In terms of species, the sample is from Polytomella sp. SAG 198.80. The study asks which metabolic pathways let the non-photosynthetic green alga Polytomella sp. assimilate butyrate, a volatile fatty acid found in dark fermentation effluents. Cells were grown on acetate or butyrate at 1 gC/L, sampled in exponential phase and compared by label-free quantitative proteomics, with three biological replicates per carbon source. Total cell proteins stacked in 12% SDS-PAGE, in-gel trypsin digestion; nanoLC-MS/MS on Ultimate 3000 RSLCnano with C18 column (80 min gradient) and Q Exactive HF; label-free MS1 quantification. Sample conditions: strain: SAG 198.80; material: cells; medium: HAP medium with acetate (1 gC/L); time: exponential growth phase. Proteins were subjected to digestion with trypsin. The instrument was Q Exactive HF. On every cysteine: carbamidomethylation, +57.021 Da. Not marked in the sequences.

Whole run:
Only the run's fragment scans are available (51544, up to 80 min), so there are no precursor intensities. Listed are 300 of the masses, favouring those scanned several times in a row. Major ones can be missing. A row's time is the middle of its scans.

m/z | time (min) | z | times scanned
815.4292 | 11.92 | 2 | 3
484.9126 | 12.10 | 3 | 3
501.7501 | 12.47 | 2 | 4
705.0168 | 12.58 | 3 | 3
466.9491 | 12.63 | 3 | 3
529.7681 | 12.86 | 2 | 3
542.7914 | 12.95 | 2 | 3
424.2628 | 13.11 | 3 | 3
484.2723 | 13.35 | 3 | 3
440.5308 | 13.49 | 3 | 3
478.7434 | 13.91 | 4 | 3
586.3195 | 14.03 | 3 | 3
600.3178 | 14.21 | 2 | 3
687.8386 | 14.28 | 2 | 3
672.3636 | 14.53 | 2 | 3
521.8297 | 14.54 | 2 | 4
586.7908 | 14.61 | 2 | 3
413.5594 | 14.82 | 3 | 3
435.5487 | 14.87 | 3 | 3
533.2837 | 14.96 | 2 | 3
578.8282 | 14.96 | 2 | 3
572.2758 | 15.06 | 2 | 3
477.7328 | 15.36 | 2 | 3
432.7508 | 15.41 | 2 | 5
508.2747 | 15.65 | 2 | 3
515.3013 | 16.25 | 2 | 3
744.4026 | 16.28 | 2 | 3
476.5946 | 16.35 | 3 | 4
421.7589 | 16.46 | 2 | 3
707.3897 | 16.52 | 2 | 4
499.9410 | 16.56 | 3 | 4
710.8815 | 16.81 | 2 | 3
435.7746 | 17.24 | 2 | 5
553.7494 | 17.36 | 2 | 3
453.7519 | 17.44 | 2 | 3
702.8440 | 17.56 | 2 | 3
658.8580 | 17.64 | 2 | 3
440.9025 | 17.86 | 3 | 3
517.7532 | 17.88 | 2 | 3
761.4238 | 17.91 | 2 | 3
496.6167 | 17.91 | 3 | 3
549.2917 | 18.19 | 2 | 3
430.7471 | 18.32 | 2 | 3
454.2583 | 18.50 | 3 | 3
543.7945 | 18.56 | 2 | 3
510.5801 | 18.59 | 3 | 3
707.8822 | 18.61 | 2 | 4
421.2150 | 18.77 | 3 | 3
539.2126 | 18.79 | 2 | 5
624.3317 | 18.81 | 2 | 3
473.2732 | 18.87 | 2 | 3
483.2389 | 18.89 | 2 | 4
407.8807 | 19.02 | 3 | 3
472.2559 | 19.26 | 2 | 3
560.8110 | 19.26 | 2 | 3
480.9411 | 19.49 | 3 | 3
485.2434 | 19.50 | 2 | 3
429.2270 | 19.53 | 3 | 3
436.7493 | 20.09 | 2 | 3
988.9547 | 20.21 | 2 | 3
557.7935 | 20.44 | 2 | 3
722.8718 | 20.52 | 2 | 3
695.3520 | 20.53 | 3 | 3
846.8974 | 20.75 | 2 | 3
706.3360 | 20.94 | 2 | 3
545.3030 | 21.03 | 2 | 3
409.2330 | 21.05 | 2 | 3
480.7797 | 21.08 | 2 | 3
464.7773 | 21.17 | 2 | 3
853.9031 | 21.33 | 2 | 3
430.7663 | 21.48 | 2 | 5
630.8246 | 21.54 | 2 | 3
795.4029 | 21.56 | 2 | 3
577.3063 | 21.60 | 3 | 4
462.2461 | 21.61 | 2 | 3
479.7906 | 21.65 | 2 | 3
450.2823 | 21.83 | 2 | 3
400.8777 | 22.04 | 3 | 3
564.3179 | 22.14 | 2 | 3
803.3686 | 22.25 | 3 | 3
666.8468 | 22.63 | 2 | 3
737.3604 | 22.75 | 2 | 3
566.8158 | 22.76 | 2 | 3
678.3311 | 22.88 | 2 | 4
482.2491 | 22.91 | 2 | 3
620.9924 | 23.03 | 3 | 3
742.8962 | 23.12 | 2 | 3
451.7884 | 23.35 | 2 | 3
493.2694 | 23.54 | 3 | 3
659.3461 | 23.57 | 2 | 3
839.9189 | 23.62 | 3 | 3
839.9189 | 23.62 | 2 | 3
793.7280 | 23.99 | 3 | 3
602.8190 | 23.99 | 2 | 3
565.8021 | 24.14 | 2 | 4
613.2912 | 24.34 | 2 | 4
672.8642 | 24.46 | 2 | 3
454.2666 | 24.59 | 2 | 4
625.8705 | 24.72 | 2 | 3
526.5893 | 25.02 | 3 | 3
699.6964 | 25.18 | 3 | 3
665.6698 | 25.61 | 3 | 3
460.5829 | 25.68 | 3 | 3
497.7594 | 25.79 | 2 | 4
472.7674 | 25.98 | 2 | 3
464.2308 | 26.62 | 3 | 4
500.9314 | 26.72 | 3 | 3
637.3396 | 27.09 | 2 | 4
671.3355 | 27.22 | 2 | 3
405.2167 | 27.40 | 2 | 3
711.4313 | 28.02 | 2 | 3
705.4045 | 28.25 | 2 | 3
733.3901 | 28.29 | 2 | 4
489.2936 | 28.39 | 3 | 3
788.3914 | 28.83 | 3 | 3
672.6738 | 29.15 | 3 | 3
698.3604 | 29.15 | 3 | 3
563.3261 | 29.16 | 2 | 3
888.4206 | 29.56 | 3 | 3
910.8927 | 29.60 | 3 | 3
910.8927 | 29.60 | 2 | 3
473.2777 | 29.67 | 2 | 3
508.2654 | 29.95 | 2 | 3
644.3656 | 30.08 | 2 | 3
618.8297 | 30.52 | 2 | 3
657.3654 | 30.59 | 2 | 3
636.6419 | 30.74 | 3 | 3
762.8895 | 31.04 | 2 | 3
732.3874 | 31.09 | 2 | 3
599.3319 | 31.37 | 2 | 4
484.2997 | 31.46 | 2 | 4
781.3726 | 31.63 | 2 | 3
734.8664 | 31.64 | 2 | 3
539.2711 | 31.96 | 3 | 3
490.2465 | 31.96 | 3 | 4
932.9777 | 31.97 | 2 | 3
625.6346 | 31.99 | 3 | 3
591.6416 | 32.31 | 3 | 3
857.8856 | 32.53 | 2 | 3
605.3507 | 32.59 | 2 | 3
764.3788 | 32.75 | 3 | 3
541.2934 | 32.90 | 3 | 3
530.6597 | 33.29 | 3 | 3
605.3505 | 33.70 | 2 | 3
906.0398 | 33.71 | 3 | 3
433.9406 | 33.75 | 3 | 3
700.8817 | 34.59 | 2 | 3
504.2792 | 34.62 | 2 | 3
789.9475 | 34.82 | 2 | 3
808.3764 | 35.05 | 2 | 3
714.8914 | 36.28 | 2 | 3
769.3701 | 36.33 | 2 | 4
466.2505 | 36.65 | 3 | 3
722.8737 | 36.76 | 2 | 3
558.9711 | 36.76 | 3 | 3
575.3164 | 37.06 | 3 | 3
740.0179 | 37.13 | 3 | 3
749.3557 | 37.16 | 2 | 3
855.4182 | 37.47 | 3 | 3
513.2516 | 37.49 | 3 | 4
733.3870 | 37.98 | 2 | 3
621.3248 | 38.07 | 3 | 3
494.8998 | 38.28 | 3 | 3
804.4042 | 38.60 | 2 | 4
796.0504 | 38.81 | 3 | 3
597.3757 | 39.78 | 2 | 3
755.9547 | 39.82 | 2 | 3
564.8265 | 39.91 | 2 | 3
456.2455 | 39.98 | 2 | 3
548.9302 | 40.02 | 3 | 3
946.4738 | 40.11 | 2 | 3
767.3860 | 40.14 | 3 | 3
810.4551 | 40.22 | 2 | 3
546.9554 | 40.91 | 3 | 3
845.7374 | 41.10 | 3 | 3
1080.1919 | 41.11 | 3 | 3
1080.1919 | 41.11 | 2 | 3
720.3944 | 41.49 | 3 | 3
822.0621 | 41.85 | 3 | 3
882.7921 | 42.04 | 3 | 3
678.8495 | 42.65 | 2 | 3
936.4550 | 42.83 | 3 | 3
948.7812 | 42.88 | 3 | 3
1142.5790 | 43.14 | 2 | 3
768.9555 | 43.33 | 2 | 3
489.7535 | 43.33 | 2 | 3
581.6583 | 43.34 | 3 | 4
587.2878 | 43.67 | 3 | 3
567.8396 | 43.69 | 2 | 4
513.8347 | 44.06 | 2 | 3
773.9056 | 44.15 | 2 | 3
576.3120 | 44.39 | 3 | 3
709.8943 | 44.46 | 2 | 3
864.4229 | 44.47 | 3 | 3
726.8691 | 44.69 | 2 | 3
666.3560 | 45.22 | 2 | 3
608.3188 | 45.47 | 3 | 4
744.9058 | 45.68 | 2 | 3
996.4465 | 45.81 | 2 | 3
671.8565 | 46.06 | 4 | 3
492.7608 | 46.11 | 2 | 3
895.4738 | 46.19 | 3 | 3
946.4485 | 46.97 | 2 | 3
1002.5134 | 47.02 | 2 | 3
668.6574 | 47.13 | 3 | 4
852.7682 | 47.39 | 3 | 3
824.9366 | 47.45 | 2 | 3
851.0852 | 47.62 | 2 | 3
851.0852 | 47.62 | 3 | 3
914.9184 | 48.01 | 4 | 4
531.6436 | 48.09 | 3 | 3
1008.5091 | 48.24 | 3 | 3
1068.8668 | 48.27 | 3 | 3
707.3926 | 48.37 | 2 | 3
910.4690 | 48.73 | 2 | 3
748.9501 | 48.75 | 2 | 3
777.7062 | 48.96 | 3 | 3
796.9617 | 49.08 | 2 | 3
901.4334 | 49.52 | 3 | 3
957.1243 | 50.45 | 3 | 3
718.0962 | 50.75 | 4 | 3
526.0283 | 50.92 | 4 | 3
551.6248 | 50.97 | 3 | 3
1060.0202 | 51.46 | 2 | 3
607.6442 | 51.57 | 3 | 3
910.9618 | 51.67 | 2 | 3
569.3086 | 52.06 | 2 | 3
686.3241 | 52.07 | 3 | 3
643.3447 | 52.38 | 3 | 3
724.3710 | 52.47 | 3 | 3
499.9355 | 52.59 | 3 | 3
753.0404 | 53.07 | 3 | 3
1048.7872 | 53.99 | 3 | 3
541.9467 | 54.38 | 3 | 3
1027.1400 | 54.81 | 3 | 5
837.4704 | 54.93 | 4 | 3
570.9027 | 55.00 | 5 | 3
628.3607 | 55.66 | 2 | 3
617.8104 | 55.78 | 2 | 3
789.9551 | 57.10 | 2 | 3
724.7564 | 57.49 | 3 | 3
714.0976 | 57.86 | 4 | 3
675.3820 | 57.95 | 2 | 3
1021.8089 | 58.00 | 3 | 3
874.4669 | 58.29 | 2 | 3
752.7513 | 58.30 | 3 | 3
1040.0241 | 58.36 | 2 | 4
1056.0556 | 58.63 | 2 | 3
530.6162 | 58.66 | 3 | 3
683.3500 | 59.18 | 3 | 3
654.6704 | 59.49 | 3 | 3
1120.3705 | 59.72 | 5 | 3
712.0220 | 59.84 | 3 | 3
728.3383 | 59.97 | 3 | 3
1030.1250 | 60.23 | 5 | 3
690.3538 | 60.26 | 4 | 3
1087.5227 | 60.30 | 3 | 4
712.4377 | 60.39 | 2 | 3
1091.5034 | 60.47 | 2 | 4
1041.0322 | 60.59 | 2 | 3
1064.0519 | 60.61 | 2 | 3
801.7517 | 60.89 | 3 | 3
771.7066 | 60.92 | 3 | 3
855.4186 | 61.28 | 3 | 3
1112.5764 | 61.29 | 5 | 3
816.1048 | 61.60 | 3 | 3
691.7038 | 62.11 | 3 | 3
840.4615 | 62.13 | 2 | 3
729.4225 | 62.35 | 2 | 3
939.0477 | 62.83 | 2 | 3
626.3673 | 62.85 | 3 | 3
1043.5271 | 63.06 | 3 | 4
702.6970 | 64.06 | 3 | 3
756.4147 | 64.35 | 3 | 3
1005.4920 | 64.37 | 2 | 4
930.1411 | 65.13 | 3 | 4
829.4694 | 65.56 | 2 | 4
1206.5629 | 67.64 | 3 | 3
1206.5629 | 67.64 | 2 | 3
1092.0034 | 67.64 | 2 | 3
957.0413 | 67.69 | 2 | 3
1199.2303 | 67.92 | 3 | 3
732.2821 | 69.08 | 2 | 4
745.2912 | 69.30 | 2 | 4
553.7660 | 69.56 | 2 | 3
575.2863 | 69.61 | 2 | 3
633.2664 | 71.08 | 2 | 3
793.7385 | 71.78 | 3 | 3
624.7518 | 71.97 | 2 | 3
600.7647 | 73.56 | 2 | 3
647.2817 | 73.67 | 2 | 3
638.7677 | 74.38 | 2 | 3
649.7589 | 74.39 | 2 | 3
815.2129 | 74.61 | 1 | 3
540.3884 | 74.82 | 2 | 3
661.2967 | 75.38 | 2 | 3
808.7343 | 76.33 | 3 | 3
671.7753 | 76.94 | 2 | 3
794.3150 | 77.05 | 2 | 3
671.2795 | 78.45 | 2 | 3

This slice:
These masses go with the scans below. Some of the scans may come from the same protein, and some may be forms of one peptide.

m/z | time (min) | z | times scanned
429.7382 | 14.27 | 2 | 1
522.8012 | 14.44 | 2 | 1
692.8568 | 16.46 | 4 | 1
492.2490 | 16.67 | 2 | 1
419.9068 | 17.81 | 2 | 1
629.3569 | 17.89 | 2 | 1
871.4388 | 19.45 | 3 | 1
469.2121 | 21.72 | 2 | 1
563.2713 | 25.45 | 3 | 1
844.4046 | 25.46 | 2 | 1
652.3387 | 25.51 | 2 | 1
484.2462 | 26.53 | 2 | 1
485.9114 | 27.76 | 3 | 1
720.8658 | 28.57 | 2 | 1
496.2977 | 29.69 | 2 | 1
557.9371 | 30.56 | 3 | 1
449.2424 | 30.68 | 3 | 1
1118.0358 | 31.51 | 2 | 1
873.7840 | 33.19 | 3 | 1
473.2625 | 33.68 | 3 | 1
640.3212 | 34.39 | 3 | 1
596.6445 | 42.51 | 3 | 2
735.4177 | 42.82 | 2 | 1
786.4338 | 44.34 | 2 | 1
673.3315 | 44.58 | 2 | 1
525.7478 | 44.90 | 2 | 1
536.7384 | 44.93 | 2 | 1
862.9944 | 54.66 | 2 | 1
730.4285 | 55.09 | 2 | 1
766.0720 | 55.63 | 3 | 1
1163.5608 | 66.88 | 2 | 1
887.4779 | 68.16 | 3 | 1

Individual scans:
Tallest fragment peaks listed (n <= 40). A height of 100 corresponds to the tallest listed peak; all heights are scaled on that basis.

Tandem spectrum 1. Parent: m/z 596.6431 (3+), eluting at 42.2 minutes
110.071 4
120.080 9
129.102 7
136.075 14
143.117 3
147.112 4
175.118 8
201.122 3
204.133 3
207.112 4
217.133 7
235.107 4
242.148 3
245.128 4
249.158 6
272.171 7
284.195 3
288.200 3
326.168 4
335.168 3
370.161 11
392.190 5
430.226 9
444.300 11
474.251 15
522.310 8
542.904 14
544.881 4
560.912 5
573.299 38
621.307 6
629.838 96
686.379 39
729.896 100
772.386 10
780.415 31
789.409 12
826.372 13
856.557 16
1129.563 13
Ranking:
1) GGNTSILNELETDIRR, probability 0.99
Fragment ions:
175.12,y1
201.12,int(SI)
444.30,y3
573.30,y9^2
629.84,y10^2
686.38,y11^2
729.90,y12^2
772.39,y6-NH3
780.42,y13^2
789.41,y6

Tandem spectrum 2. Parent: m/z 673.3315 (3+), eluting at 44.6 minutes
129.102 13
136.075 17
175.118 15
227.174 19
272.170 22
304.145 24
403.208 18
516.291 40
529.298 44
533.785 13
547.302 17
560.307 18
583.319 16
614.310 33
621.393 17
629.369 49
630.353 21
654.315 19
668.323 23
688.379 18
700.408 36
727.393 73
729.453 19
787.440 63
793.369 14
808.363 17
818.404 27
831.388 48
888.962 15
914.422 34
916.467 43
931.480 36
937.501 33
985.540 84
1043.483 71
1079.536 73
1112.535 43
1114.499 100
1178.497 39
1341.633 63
Ranking:
1) GSVAVVVGGIAEM[+15.9949]YMQHPR picked at isotope +1, probability 0.75
Fragment ions:
136.08,imm. Y
175.12,y1
272.17,y2
668.32,y5
793.37,y14-H2O^2
831.39,y6
914.42,y7-CH4SO
1114.50,y9-CH4SO
1178.50,y9
1341.63,y12-CH4SO

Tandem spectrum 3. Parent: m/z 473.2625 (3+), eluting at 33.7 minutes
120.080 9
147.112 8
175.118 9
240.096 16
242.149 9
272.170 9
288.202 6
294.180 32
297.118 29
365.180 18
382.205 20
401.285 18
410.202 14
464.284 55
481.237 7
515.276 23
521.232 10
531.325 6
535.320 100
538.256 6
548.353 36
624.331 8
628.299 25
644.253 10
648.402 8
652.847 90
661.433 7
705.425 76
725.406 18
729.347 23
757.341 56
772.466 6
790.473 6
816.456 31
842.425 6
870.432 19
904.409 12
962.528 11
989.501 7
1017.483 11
Ranking:
1) IGERGDELFLIR, probability 0.99
Fragment ions:
120.08,imm. F
175.12,y1
288.20,y2
401.29,y3
531.33,y4-NH3
548.35,y4
624.33,y10^2
628.30,b6
652.85,y11^2
661.43,y5
729.35,a7
757.34,b7
772.47,y6-H2O
790.47,y6
842.43,a8
870.43,b8
962.53,y8
989.50,a9
1017.48,b9

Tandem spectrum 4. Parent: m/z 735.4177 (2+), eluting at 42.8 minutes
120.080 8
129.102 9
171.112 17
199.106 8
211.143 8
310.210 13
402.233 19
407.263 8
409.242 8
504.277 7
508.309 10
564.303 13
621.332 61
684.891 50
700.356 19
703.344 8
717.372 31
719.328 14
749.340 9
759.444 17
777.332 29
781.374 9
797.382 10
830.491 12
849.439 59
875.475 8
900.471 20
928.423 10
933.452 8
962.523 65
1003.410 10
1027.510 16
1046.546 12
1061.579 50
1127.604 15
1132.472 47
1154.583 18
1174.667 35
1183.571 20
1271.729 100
Ranking:
1) TPPLVIIN[+0.9840]GFGNVK, probability 0.98
Fragment ions:
120.08,imm. F
129.10,y1-H2O
171.11,a2
199.11,b2
211.14,int(PL)
310.21,int(PLV)
407.26,int(PPLV)
409.24,b4
508.31,b5
564.30,y5
621.33,y6
684.89,y13^2
719.33,y7-NH3
849.44,y8
962.52,y9
1061.58,y10
1174.67,y11
1271.73,y12

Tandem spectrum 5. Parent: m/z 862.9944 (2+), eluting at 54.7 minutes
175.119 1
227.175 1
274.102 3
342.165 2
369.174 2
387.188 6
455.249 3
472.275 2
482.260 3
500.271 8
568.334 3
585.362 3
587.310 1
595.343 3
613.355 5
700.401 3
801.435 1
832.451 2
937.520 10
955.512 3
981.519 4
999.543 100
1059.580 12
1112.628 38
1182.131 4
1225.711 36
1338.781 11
Ranking:
1) SGELLLLPTTISLPDR, probability 0.99
Fragment ions:
175.12,y1
227.18,int(LL)
274.10,b3
369.17,b4-H2O
387.19,b4
472.28,a5
482.26,b5-H2O
500.27,b5
585.36,a6
587.31,y5
595.34,b6-H2O
613.36,b6
700.40,y6
801.44,y7
999.54,y9
1112.63,y10
1225.71,b12
1338.78,b13

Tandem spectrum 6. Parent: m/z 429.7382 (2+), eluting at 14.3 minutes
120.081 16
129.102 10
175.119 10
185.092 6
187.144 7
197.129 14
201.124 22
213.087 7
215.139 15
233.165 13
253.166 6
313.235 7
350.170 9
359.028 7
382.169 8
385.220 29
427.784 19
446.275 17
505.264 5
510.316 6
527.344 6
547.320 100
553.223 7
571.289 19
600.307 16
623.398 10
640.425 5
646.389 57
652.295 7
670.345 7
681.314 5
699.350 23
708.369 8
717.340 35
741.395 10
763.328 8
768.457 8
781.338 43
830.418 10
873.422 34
Ranking:
1) DPVTSAIR, probability 0.98
Fragment ions:
175.12,y1
185.09,a2
213.09,b2
446.28,y4
547.32,y5
646.39,y6

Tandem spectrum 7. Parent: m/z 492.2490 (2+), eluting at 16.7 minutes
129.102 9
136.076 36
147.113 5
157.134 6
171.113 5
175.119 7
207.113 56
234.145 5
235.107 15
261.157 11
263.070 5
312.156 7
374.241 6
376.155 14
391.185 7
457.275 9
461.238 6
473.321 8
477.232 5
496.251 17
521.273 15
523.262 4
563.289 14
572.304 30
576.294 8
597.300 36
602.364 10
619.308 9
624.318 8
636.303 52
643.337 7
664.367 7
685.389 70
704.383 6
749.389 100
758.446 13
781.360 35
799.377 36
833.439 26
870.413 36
Ranking:
1) AYLDM[+15.9949]LNK, probability 0.99
Fragment ions:
129.10,y1-H2O
136.08,imm. Y
147.11,y1
207.11,a2
235.11,b2
261.16,y2
374.24,y3
376.16,int(LDM[+15.9949])
457.28,y4-CH4SO
521.27,y4
572.30,y5-CH4SO
636.30,y5
685.39,y6-CH4SO
749.39,y6

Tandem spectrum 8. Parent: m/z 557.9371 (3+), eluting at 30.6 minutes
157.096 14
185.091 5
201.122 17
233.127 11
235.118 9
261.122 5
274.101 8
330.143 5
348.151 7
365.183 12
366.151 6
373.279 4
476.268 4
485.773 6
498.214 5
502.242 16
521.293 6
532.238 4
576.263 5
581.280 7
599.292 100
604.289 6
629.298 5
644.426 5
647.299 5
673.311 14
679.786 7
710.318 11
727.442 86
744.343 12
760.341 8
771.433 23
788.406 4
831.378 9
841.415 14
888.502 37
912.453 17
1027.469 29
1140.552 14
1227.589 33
Ranking:
1) SPPYSLDALEPHMSK, probability 0.99
Fragment ions:
157.10,a2
185.09,b2
201.12,int(SL)
233.13,int(PY-CO)
235.12,int(PH)
261.12,int(PY)
348.15,y3-NH3
365.18,y3
502.24,y4
532.24,b5
576.26,int(PYSLD)
581.28,y5-H2O
599.29,y5
647.30,int(PYSLDA)
673.31,int(PPYSLD)
710.32,y6-H2O
744.34,y13^2
760.34,b7
831.38,b8
841.42,y7
912.45,y8
1027.47,y9
1140.55,y10
1227.59,y11

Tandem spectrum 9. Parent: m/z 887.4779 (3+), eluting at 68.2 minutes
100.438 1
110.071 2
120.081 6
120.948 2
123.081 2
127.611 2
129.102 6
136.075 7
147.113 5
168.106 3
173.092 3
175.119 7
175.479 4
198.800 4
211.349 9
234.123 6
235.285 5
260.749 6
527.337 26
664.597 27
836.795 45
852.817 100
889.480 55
Ranking: unknown

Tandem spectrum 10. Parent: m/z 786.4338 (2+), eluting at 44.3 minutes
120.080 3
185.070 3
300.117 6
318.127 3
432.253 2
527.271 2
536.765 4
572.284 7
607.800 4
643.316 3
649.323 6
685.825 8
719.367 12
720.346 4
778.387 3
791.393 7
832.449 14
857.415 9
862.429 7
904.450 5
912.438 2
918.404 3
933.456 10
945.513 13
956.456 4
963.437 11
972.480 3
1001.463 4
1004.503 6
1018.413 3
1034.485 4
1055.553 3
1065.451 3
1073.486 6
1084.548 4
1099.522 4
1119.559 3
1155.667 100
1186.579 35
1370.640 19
Ranking:
1) SETVPLLIATDVASR, probability 0.85
Fragment ions:
300.12,b3-H2O
318.13,b3
432.25,y4
719.37,y7
832.45,y8
1155.67,y11

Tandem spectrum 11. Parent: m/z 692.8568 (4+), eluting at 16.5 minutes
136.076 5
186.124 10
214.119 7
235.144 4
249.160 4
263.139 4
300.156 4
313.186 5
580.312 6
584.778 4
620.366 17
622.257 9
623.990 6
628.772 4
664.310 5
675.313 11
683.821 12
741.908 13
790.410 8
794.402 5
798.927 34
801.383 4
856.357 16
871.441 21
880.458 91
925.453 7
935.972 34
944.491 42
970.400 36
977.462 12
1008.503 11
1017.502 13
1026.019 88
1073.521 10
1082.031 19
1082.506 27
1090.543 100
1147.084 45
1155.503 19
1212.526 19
Ranking:
1) NVVYIEYQYNNEPVKTEKPERR, probability 0.90
Fragment ions:
136.08,imm. Y
186.12,a2
214.12,b2
235.14,int(VY-CO)
263.14,int(VY)
313.19,b3
620.37,y10^2
741.91,y12^2
790.41,y13-NH3^2
798.93,y13^2
880.46,y14^2
935.97,y15-NH3^2
944.49,y15^2
1017.50,y16-NH3^2
1026.02,y16^2
1082.03,y17-NH3^2
1090.54,y17^2
1147.08,y18^2

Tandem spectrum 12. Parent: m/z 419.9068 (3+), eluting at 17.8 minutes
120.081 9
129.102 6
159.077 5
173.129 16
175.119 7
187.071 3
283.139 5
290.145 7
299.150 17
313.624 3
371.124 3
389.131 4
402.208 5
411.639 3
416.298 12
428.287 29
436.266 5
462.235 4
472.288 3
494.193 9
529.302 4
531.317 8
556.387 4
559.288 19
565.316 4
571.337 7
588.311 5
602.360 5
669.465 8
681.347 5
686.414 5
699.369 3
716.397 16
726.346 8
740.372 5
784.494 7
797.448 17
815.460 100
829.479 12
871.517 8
Ranking:
1) SIDASDLKPLAK, probability 0.99
Fragment ions:
129.10,y1-H2O
173.13,a2
389.13,int(DASD)
428.29,y4
436.27,y8^2
529.30,y10^2
556.39,y5
669.47,y6
784.49,y7
871.52,y8

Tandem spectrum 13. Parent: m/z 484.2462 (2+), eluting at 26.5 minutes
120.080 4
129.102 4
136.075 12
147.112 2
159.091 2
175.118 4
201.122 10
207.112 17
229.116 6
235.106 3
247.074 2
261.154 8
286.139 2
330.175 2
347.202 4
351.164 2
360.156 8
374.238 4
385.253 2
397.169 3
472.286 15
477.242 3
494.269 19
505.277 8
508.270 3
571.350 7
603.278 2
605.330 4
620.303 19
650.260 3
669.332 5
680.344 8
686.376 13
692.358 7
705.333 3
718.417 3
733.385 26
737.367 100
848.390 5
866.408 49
Compared with scan 7, this peptide measures about 16.01 Da lighter. The peaks in common include scan 7's b2, y1, y2 and y3. Shifted by that mass: that scan's y4 to 505.28, y5 to 620.30, y6 to 733.39.
Ranking:
1) AYLDMLNK, probability 0.99
Fragment ions:
129.10,y1-H2O
136.08,imm. Y
147.11,y1
207.11,a2
235.11,b2
261.15,y2
360.16,int(LDM)
374.24,y3
505.28,y4
603.28,y5-NH3
620.30,y5
733.39,y6

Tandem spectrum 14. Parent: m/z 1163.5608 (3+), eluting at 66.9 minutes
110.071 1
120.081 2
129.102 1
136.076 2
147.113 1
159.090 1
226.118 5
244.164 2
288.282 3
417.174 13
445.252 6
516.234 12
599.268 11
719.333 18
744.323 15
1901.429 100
Ranking: unidentified

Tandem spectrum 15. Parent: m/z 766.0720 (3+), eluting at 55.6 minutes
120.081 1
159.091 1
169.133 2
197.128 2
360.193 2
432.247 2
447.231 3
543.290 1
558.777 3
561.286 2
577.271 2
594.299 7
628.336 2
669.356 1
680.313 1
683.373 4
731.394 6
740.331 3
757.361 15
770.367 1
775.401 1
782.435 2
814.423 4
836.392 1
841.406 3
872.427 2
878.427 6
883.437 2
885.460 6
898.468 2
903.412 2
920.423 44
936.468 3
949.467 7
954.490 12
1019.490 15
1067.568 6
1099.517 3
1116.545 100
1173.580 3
Ranking:
1) IALEQQVDGIIPVYYFGQSR, probability 0.99
Fragment ions:
120.08,imm. F
169.13,int(PV-CO)
197.13,int(PV)
360.19,int(PVY)
447.23,y4
558.78,y9^2
577.27,y5-NH3
594.30,y5
683.37,b6
740.33,y6-NH3
757.36,y6
782.44,b7
920.42,y7
936.47,b9-H2O
954.49,b9
1019.49,y8
1067.57,b10
1099.52,y9-NH3
1116.55,y9

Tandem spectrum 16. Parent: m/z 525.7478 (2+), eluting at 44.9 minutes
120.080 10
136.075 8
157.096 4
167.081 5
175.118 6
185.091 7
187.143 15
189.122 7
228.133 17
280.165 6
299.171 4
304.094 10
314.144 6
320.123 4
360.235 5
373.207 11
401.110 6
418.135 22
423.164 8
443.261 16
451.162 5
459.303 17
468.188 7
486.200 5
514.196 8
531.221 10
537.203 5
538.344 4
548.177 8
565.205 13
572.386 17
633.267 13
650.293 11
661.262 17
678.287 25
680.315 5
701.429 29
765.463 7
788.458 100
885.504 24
Ranking:
1) INMGDFPSLG, probability 0.90
Fragment ions:
120.08,imm. F
189.12,y2
228.13,b2
304.09,int(MGD)
320.12,int(GDF)
373.21,y4
418.14,int(NMGD)
451.16,int(MGDF)
514.20,b5-NH3
531.22,b5
650.29,a6
661.26,b6-NH3
678.29,b6

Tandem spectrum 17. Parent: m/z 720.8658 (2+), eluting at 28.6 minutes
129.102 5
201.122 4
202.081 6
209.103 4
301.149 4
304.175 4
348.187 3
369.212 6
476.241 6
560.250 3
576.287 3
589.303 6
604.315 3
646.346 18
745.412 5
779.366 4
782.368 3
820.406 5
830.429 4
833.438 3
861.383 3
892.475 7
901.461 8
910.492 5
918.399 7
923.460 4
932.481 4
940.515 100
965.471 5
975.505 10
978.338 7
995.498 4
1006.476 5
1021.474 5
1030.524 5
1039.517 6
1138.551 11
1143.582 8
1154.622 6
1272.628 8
Ranking:
1) SNVVM[+15.9949]FVGLQGSGK picked at isotope +2, probability 0.99
Fragment ions:
129.10,y1-H2O
202.08,b2
301.15,b3
348.19,y4
476.24,y5
646.35,y7
745.41,y8
892.48,y9
1039.52,y10

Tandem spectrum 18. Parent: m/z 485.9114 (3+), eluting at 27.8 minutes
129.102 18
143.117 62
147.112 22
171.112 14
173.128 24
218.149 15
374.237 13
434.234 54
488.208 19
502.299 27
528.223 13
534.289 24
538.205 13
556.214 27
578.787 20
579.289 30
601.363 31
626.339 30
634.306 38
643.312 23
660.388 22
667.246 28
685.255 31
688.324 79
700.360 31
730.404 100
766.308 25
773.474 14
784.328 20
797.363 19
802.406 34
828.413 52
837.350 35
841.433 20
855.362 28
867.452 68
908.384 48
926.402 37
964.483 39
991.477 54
Ranking:
1) IGERGDELFLIR + a calcium ion in place of two protons (+37.947 Da) (site open), probability 0.35
Fragment ions:
143.12,a2
171.11,b2
528.22,b9^2
578.79,y9^2
634.31,y10-H2O^2
643.31,y10^2
828.41,y6
908.38,b8

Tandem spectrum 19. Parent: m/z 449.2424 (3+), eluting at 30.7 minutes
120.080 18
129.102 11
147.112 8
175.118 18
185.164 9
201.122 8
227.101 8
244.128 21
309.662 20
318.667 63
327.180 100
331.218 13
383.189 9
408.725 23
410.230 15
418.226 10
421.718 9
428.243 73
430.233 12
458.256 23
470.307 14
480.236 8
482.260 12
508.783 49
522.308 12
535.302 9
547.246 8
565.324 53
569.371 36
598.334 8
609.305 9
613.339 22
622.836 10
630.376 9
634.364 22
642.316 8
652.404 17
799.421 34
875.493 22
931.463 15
Ranking:
1) TDITVWALDRR, probability 0.99
Fragment ions:
175.12,y1
331.22,y2
408.73,y6^2
458.26,y7^2
508.78,y8^2
565.32,y9^2
613.34,y5-NH3
622.84,y10^2
799.42,y6-NH3

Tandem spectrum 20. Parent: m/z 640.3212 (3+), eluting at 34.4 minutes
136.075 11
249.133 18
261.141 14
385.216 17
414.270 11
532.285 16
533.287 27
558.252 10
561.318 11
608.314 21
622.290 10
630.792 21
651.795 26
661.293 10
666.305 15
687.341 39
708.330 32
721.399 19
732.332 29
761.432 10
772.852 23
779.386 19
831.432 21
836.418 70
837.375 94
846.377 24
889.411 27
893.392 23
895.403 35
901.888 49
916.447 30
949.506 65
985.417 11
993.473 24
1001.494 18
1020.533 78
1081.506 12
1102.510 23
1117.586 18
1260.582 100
Ranking:
1) SPITFIGTGEHIDQFEK, probability 0.90
Fragment ions:
630.79,y11^2
666.31,y5
687.34,y12^2
779.39,y6
916.45,y7
1102.51,y9
1260.58,y11

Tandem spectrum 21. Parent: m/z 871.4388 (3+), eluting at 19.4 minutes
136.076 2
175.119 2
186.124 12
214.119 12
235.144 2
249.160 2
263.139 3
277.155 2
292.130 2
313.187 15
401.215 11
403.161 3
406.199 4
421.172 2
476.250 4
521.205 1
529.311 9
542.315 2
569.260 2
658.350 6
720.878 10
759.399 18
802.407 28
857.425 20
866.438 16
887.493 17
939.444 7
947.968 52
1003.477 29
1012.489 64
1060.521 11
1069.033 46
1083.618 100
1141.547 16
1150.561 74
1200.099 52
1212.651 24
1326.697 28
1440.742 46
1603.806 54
Against scan 11, this peptide measures about 156.10 Da lighter. Shared peaks include scan 11's b2 and b3. Moved by the same mass, divided by the ion's charge: that scan's y10^2 to 542.32 (y9^2 here), y13^2 to 720.88 (y12^2 here), y14^2 to 802.41 (y13^2 here), y15^2 to 866.44 (y14^2 here), y16^2 to 947.97 (y15^2 here).
Ranking:
1) NVVYIEYQYNNEPVKTEKPER, probability 0.99
Fragment ions:
136.08,imm. Y
175.12,y1
186.12,a2
214.12,b2
235.14,int(VY-CO)
249.16,int(YI-CO)
263.14,int(VY)
277.16,int(YI)
292.13,int(YQ)
313.19,b3
401.22,y3
403.16,int(EYQ-H2O)
406.20,int(YIE)
421.17,int(EYQ)
476.25,b4
529.31,y4
542.32,y9^2
569.26,int(YIEY)
658.35,y5
720.88,y12^2
759.40,y6
802.41,y13^2
857.43,y14-H2O^2
866.44,y14^2
887.49,y7
947.97,y15^2
1003.48,y16-H2O^2
1012.49,y16^2
1060.52,y17-NH3^2
1069.03,y17^2
1083.62,y9
1150.56,y18^2
1200.10,y19^2
1212.65,y10
1326.70,y11
1440.74,y12
1603.81,y13

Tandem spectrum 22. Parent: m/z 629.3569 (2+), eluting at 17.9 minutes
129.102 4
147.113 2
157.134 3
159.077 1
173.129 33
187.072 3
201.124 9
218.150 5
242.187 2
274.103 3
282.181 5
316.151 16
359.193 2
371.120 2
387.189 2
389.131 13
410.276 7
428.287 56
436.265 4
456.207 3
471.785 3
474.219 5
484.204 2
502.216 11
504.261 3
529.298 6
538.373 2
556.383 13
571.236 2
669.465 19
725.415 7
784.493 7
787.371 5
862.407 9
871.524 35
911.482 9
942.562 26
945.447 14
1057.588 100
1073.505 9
Same neutral mass as scan 12, in a different charge state and at about the same time. Shared peaks include scan 12's y4, y5, y6, y7, y8, y8^2 and y10^2.
Ranking:
1) SIDASDLKPLAK, probability 0.99
Fragment ions:
129.10,y1-H2O
147.11,y1
159.08,int(AS)
173.13,a2
187.07,int(DA)
201.12,b2
218.15,y2
242.19,int(LK)
274.10,int(DAS)
282.18,int(PLA)
316.15,b3
359.19,a4
387.19,b4
389.13,int(DASD)
410.28,y4-H2O
428.29,y4
436.27,y8^2
456.21,b5-H2O
471.79,y9^2
474.22,b5
529.30,y10^2
556.38,y5
571.24,b6-H2O
669.47,y6
784.49,y7
871.52,y8
942.56,y9
1057.59,y10

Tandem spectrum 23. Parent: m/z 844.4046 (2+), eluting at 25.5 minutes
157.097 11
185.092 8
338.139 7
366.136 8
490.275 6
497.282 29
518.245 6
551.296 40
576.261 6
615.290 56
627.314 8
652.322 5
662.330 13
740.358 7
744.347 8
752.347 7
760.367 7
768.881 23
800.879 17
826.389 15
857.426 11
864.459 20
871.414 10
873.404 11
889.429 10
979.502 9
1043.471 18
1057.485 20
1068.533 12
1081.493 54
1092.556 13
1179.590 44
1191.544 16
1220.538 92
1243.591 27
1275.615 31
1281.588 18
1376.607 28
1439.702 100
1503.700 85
Against scan 8, this peptide measures about 16.01 Da heavier. Shared peaks include that scan's b2. Moved by the same mass: scan 8's y4 to 518.25, y5 to 615.29, y7 to 857.43, y9 to 1043.47, y11 to 1243.59.
Ranking:
1) SPPYSLDALEPHM[+15.9949]SK, probability 0.99
Fragment ions:
157.10,a2
185.09,b2
518.25,y4
576.26,int(PYSLD)
615.29,y5
627.31,b6-H2O
744.35,y6
752.35,y13^2
768.88,y14-CH4SO^2
800.88,y14^2
857.43,y7
864.46,y8-CH4SO
1043.47,y9
1092.56,y10-CH4SO
1179.59,y11-CH4SO
1243.59,y11
1439.70,y13-CH4SO
1503.70,y13

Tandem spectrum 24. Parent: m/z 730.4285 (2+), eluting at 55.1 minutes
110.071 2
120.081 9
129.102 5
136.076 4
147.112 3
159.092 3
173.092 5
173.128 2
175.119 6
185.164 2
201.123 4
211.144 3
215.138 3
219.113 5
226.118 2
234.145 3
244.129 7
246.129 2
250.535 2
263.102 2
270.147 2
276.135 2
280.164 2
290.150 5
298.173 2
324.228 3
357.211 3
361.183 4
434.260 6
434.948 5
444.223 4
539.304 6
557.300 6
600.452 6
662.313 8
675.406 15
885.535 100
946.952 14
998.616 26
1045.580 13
Ranking:
1) TAAFALPIIQSLSK, probability 0.99
Fragment ions:
120.08,imm. F
129.10,y1-H2O
147.11,y1
173.09,b2
173.13,int(SL-CO)
201.12,int(SL)
211.14,int(LP)
219.11,int(AF)
226.12,b3-H2O
234.15,y2
244.13,b3
290.15,int(AAF)
324.23,int(LPI)
434.26,y4
444.22,b5-H2O
557.30,b6-H2O
675.41,y6
885.54,y8
998.62,y9

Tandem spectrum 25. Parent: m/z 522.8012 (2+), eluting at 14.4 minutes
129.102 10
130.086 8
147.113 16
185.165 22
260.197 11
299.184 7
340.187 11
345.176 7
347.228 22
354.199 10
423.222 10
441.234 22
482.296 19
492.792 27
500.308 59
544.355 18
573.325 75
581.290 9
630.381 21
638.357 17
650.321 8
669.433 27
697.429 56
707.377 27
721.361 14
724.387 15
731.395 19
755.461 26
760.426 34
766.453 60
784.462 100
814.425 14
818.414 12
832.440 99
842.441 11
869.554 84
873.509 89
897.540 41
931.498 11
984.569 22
Ranking:
1) LVTGTPLESK, probability 0.99
Fragment ions:
129.10,y1-H2O
130.09,y1-NH3
147.11,y1
185.17,a2
340.19,int(PLE)
345.18,y3-H2O
441.23,int(TPLE)
573.33,y5
731.40,y7
814.43,y8-H2O
832.44,y8

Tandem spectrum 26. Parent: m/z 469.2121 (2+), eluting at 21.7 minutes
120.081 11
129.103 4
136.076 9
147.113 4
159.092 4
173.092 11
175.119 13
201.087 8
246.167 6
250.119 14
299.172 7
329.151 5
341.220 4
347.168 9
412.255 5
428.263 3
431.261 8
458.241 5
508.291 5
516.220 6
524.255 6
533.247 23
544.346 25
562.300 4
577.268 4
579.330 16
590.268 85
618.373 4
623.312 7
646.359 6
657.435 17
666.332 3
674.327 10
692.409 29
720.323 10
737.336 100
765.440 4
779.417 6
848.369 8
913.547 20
Ranking:
1) AEFGWGDR, probability 0.99
Fragment ions:
120.08,imm. F
159.09,imm. W
173.09,a2
175.12,y1
201.09,b2
347.17,y3
516.22,y4-NH3
533.25,y4
590.27,y5
737.34,y6
848.37,y7-H2O

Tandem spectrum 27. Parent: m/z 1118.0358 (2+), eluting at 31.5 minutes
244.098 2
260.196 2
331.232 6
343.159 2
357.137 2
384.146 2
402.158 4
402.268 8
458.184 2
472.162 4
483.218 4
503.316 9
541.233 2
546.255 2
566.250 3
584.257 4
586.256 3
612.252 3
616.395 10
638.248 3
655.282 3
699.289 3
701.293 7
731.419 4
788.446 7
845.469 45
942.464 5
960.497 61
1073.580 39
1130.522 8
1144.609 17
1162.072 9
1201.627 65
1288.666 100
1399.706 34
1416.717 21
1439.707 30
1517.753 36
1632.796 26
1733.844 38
Ranking:
1) GAVDGTTDTQSGAIDGGDLTAALK picked at isotope +1, probability 0.99
Fragment ions:
260.20,y2
331.23,y3
343.16,b4
402.27,y4
483.22,b6-H2O
503.32,y5
584.26,b7-H2O
616.40,y6
699.29,b8-H2O
731.42,y7
788.45,y8
845.47,y9
960.50,y10
1073.58,y11
1144.61,y12
1201.63,y13
1288.67,y14
1399.71,y15-NH3
1416.72,y15
1517.75,y16
1632.80,y17
1733.84,y18

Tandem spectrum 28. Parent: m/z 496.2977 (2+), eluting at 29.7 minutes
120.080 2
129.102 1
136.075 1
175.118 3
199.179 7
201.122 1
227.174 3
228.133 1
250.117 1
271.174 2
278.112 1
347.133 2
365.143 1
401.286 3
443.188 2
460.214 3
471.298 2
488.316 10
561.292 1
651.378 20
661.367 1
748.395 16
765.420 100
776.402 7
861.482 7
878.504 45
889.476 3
Ranking:
1) ILNYSLIR, probability 0.99
Fragment ions:
136.08,imm. Y
175.12,y1
199.18,a2
201.12,int(SL)
227.17,b2
228.13,int(LN)
250.12,int(NY-CO)
271.17,y2-NH3
278.11,int(NY)
347.13,int(NYS-H2O)
365.14,int(NYS)
401.29,y3
488.32,y4
651.38,y5
748.40,y6-NH3
765.42,y6
861.48,y7-NH3
878.50,y7

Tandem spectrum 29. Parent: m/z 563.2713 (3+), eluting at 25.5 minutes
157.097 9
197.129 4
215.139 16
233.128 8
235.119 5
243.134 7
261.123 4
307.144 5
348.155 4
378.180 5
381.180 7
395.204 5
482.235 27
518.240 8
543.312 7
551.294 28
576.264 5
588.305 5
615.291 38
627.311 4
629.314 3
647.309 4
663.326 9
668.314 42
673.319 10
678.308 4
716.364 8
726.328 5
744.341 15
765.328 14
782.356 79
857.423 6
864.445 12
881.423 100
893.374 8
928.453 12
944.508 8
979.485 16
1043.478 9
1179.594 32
Same neutral mass as scan 23, in a different charge state and at about the same time. The peaks in common include scan 23's y4, y5, y6, y7 and y9.
Ranking:
1) SPPYSLDALEPHM[+15.9949]SK, probability 0.99
Fragment ions:
157.10,a2
381.18,y3
518.24,y4
551.29,y5-CH4SO
615.29,y5
627.31,b6-H2O
726.33,y6-H2O
744.34,y6
857.42,y7
928.45,y8
979.49,y9-CH4SO
1043.48,y9
1179.59,y11-CH4SO

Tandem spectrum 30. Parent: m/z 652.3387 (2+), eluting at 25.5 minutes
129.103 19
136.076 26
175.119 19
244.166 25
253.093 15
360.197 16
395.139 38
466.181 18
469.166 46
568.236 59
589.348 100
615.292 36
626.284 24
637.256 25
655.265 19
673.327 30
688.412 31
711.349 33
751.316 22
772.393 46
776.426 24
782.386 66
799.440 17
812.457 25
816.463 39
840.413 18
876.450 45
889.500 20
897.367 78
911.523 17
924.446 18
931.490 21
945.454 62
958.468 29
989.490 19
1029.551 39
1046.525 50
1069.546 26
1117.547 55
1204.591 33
Ranking:
1) VSADDQVPFAVR, probability 0.99
Fragment ions:
175.12,y1
589.35,y5
688.41,y6
799.44,y7-NH3
816.46,y7
931.49,y8
1046.53,y9
1117.55,y10
1204.59,y11

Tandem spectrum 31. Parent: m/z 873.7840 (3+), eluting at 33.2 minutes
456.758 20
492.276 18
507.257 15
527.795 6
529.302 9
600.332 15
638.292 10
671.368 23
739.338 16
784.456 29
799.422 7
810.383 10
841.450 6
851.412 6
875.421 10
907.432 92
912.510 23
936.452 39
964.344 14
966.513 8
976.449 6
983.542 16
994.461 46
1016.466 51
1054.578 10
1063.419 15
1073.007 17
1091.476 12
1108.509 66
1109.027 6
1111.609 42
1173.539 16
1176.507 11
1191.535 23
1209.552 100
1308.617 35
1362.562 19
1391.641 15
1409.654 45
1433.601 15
Ranking:
1) ITNALSALNNVSVIDEEVLDSCLK picked at isotope +2, probability 0.55
Fragment ions:
507.26,y4
600.33,b6
671.37,b7
784.46,b8
851.41,y15-H2O^2
1111.61,b11

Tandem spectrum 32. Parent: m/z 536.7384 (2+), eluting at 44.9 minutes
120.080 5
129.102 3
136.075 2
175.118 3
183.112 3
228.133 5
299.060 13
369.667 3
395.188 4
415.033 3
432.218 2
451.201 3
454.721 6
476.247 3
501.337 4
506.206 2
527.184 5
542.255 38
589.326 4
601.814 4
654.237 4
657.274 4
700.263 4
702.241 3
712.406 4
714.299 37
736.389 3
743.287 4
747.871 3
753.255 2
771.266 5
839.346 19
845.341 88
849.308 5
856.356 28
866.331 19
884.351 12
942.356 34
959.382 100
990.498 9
Ranking:
1) INMGDFPSLG plus a sodium ion in place of a proton (+21.982 Da), site not determined, probability 0.90
Fragment ions:
120.08,imm. F
228.13,b2
657.27,y6
700.26,b6
714.30,y7
845.34,y8
856.36,a8
866.33,b8-H2O
884.35,b8
942.36,y9-NH3
959.38,y9

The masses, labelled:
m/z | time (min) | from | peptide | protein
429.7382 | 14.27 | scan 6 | DPVTSAIR | Brix domain-containing protein (A0A7S0V488)
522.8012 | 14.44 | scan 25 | LVTGTPLESK | superoxide dismutase (A0A7S0YFL5)
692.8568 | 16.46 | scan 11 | NVVYIEYQYNNEPVKTEKPERR | Hyaluronan/mRNA-binding protein domain-containing protein (A0A7S0YTW5)
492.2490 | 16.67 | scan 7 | AYLDM[+15.9949]LNK | superoxide dismutase (A0A7S0YFL5)
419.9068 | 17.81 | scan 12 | SIDASDLKPLAK | Hyaluronan/mRNA-binding protein domain-containing protein (A0A7S0YTW5)
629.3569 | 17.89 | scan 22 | SIDASDLKPLAK | Hyaluronan/mRNA-binding protein domain-containing protein (A0A7S0YTW5)
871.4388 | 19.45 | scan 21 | NVVYIEYQYNNEPVKTEKPER | Hyaluronan/mRNA-binding protein domain-containing protein (A0A7S0YTW5)
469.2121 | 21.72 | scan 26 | AEFGWGDR | Acyltransferase (A0A7S0YBA9)
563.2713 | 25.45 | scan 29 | SPPYSLDALEPHM[+15.9949]SK | superoxide dismutase (A0A7S0YFL5)
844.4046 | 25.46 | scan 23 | SPPYSLDALEPHM[+15.9949]SK | superoxide dismutase (A0A7S0YFL5)
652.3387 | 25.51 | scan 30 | VSADDQVPFAVR | Hyaluronan/mRNA-binding protein domain-containing protein (A0A7S0YTW5)
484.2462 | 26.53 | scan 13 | AYLDMLNK | superoxide dismutase (A0A7S0YFL5)
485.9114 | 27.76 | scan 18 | IGERGDELFLIR with a calcium ion in place of two protons (+37.947 Da) (unlocalised) (only a guess) | Cyclic nucleotide-binding domain-containing protein (A0A7S0YDM1), if the peptide is right
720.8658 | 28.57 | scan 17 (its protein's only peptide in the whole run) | SNVVM[+15.9949]FVGLQGSGK picked at isotope +2 | Signal recognition particle 54 kDa protein (A0A7S0YKY9) (rests on one peptide)
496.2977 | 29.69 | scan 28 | ILNYSLIR | Brix domain-containing protein (A0A7S0V488)
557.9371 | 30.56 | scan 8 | SPPYSLDALEPHMSK | superoxide dismutase (A0A7S0YFL5)
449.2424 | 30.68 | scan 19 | TDITVWALDRR | Cyclic nucleotide-binding domain-containing protein (A0A7S0YDM1)
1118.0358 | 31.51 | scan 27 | GAVDGTTDTQSGAIDGGDLTAALK picked at isotope +1 | Brix domain-containing protein (A0A7S0V488)
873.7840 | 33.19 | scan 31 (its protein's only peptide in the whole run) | ITNALSALNNVSVIDEEVLDSCLK picked at isotope +2 (uncertain) | Signal recognition particle 54 kDa protein (A0A7S0YKY9), if the peptide is right (rests on one peptide)
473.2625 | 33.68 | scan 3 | IGERGDELFLIR | Cyclic nucleotide-binding domain-containing protein (A0A7S0YDM1)
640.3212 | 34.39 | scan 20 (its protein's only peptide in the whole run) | SPITFIGTGEHIDQFEK | Signal recognition particle 54 kDa protein (A0A7S0YKY9) (rests on one peptide)
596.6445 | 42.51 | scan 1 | GGNTSILNELETDIRR | Brix domain-containing protein (A0A7S0V488)
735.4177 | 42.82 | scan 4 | TPPLVIIN[+0.9840]GFGNVK | Brix domain-containing protein (A0A7S0V488)
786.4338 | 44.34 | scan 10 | SETVPLLIATDVASR | RNA helicase (A0A7S0YMY8)
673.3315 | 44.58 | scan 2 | GSVAVVVGGIAEM[+15.9949]YMQHPR picked at isotope +1 (uncertain) | Acyltransferase (A0A7S0YBA9), if the peptide is right
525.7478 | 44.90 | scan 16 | INMGDFPSLG | Hyaluronan/mRNA-binding protein domain-containing protein (A0A7S0YTW5)
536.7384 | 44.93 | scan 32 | INMGDFPSLG with a sodium ion in place of a proton (+21.982 Da); the site is not settled | Hyaluronan/mRNA-binding protein domain-containing protein (A0A7S0YTW5)
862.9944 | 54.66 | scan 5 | SGELLLLPTTISLPDR | Cyclic nucleotide-binding domain-containing protein (A0A7S0YDM1)
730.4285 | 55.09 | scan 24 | TAAFALPIIQSLSK | RNA helicase (A0A7S0YMY8)
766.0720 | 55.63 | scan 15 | IALEQQVDGIIPVYYFGQSR | Acyltransferase (A0A7S0YBA9)
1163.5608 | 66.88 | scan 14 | unassigned | -
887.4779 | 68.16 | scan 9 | unassigned | -

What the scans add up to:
- Scans 1, 4, 6, 27 and 28: 5 peptides of Brix domain-containing protein (PPAR00522_LOCUS14066, A0A7S0V488, Polytomella parva). These scans cover residues 34-49, 109-116, 134-171 and 203-210 of its 442 residues.
- Scans 3, 5 and 19: 3 peptides of Cyclic nucleotide-binding domain-containing protein (PPAR00522_LOCUS985, A0A7S0YDM1, Polytomella parva). These scans cover residues 271-281, 335-346 and 601-616 of its 780 residues. Scan 18 may belong here too.
- Scans 7, 8, 13, 23, 25 and 29: 3 peptides of superoxide dismutase (PPAR00522_LOCUS9956, A0A7S0YFL5, Polytomella parva). These scans cover residues 35-49 and 62-79 of its 91 residues.
- Scans 10 and 24: 2 peptides of RNA helicase (PPAR00522_LOCUS17173, A0A7S0YMY8, Polytomella parva). These scans cover residues 137-150 and 395-409 of its 531 residues.
- Scans 11, 12, 16, 21, 22, 30 and 32: 5 peptides of Hyaluronan/mRNA-binding protein domain-containing protein (PPAR00522_LOCUS22062, A0A7S0YTW5, Polytomella parva). These scans cover residues 59-82, 100-121 and 142-151 of its 151 residues.
- Scans 15 and 26: 2 peptides of Acyltransferase (PPAR00522_LOCUS7113, A0A7S0YBA9, Polytomella parva). These scans cover residues 215-234 and 315-322 of its 327 residues. Scan 2 may belong here too.
- Scans 17 and 20: 2 peptides of Signal recognition particle 54 kDa protein (PPAR00522_LOCUS17479, A0A7S0YKY9, Polytomella parva). These scans cover residues 103-116 and 270-286 of its 495 residues. Scan 31 may belong here too.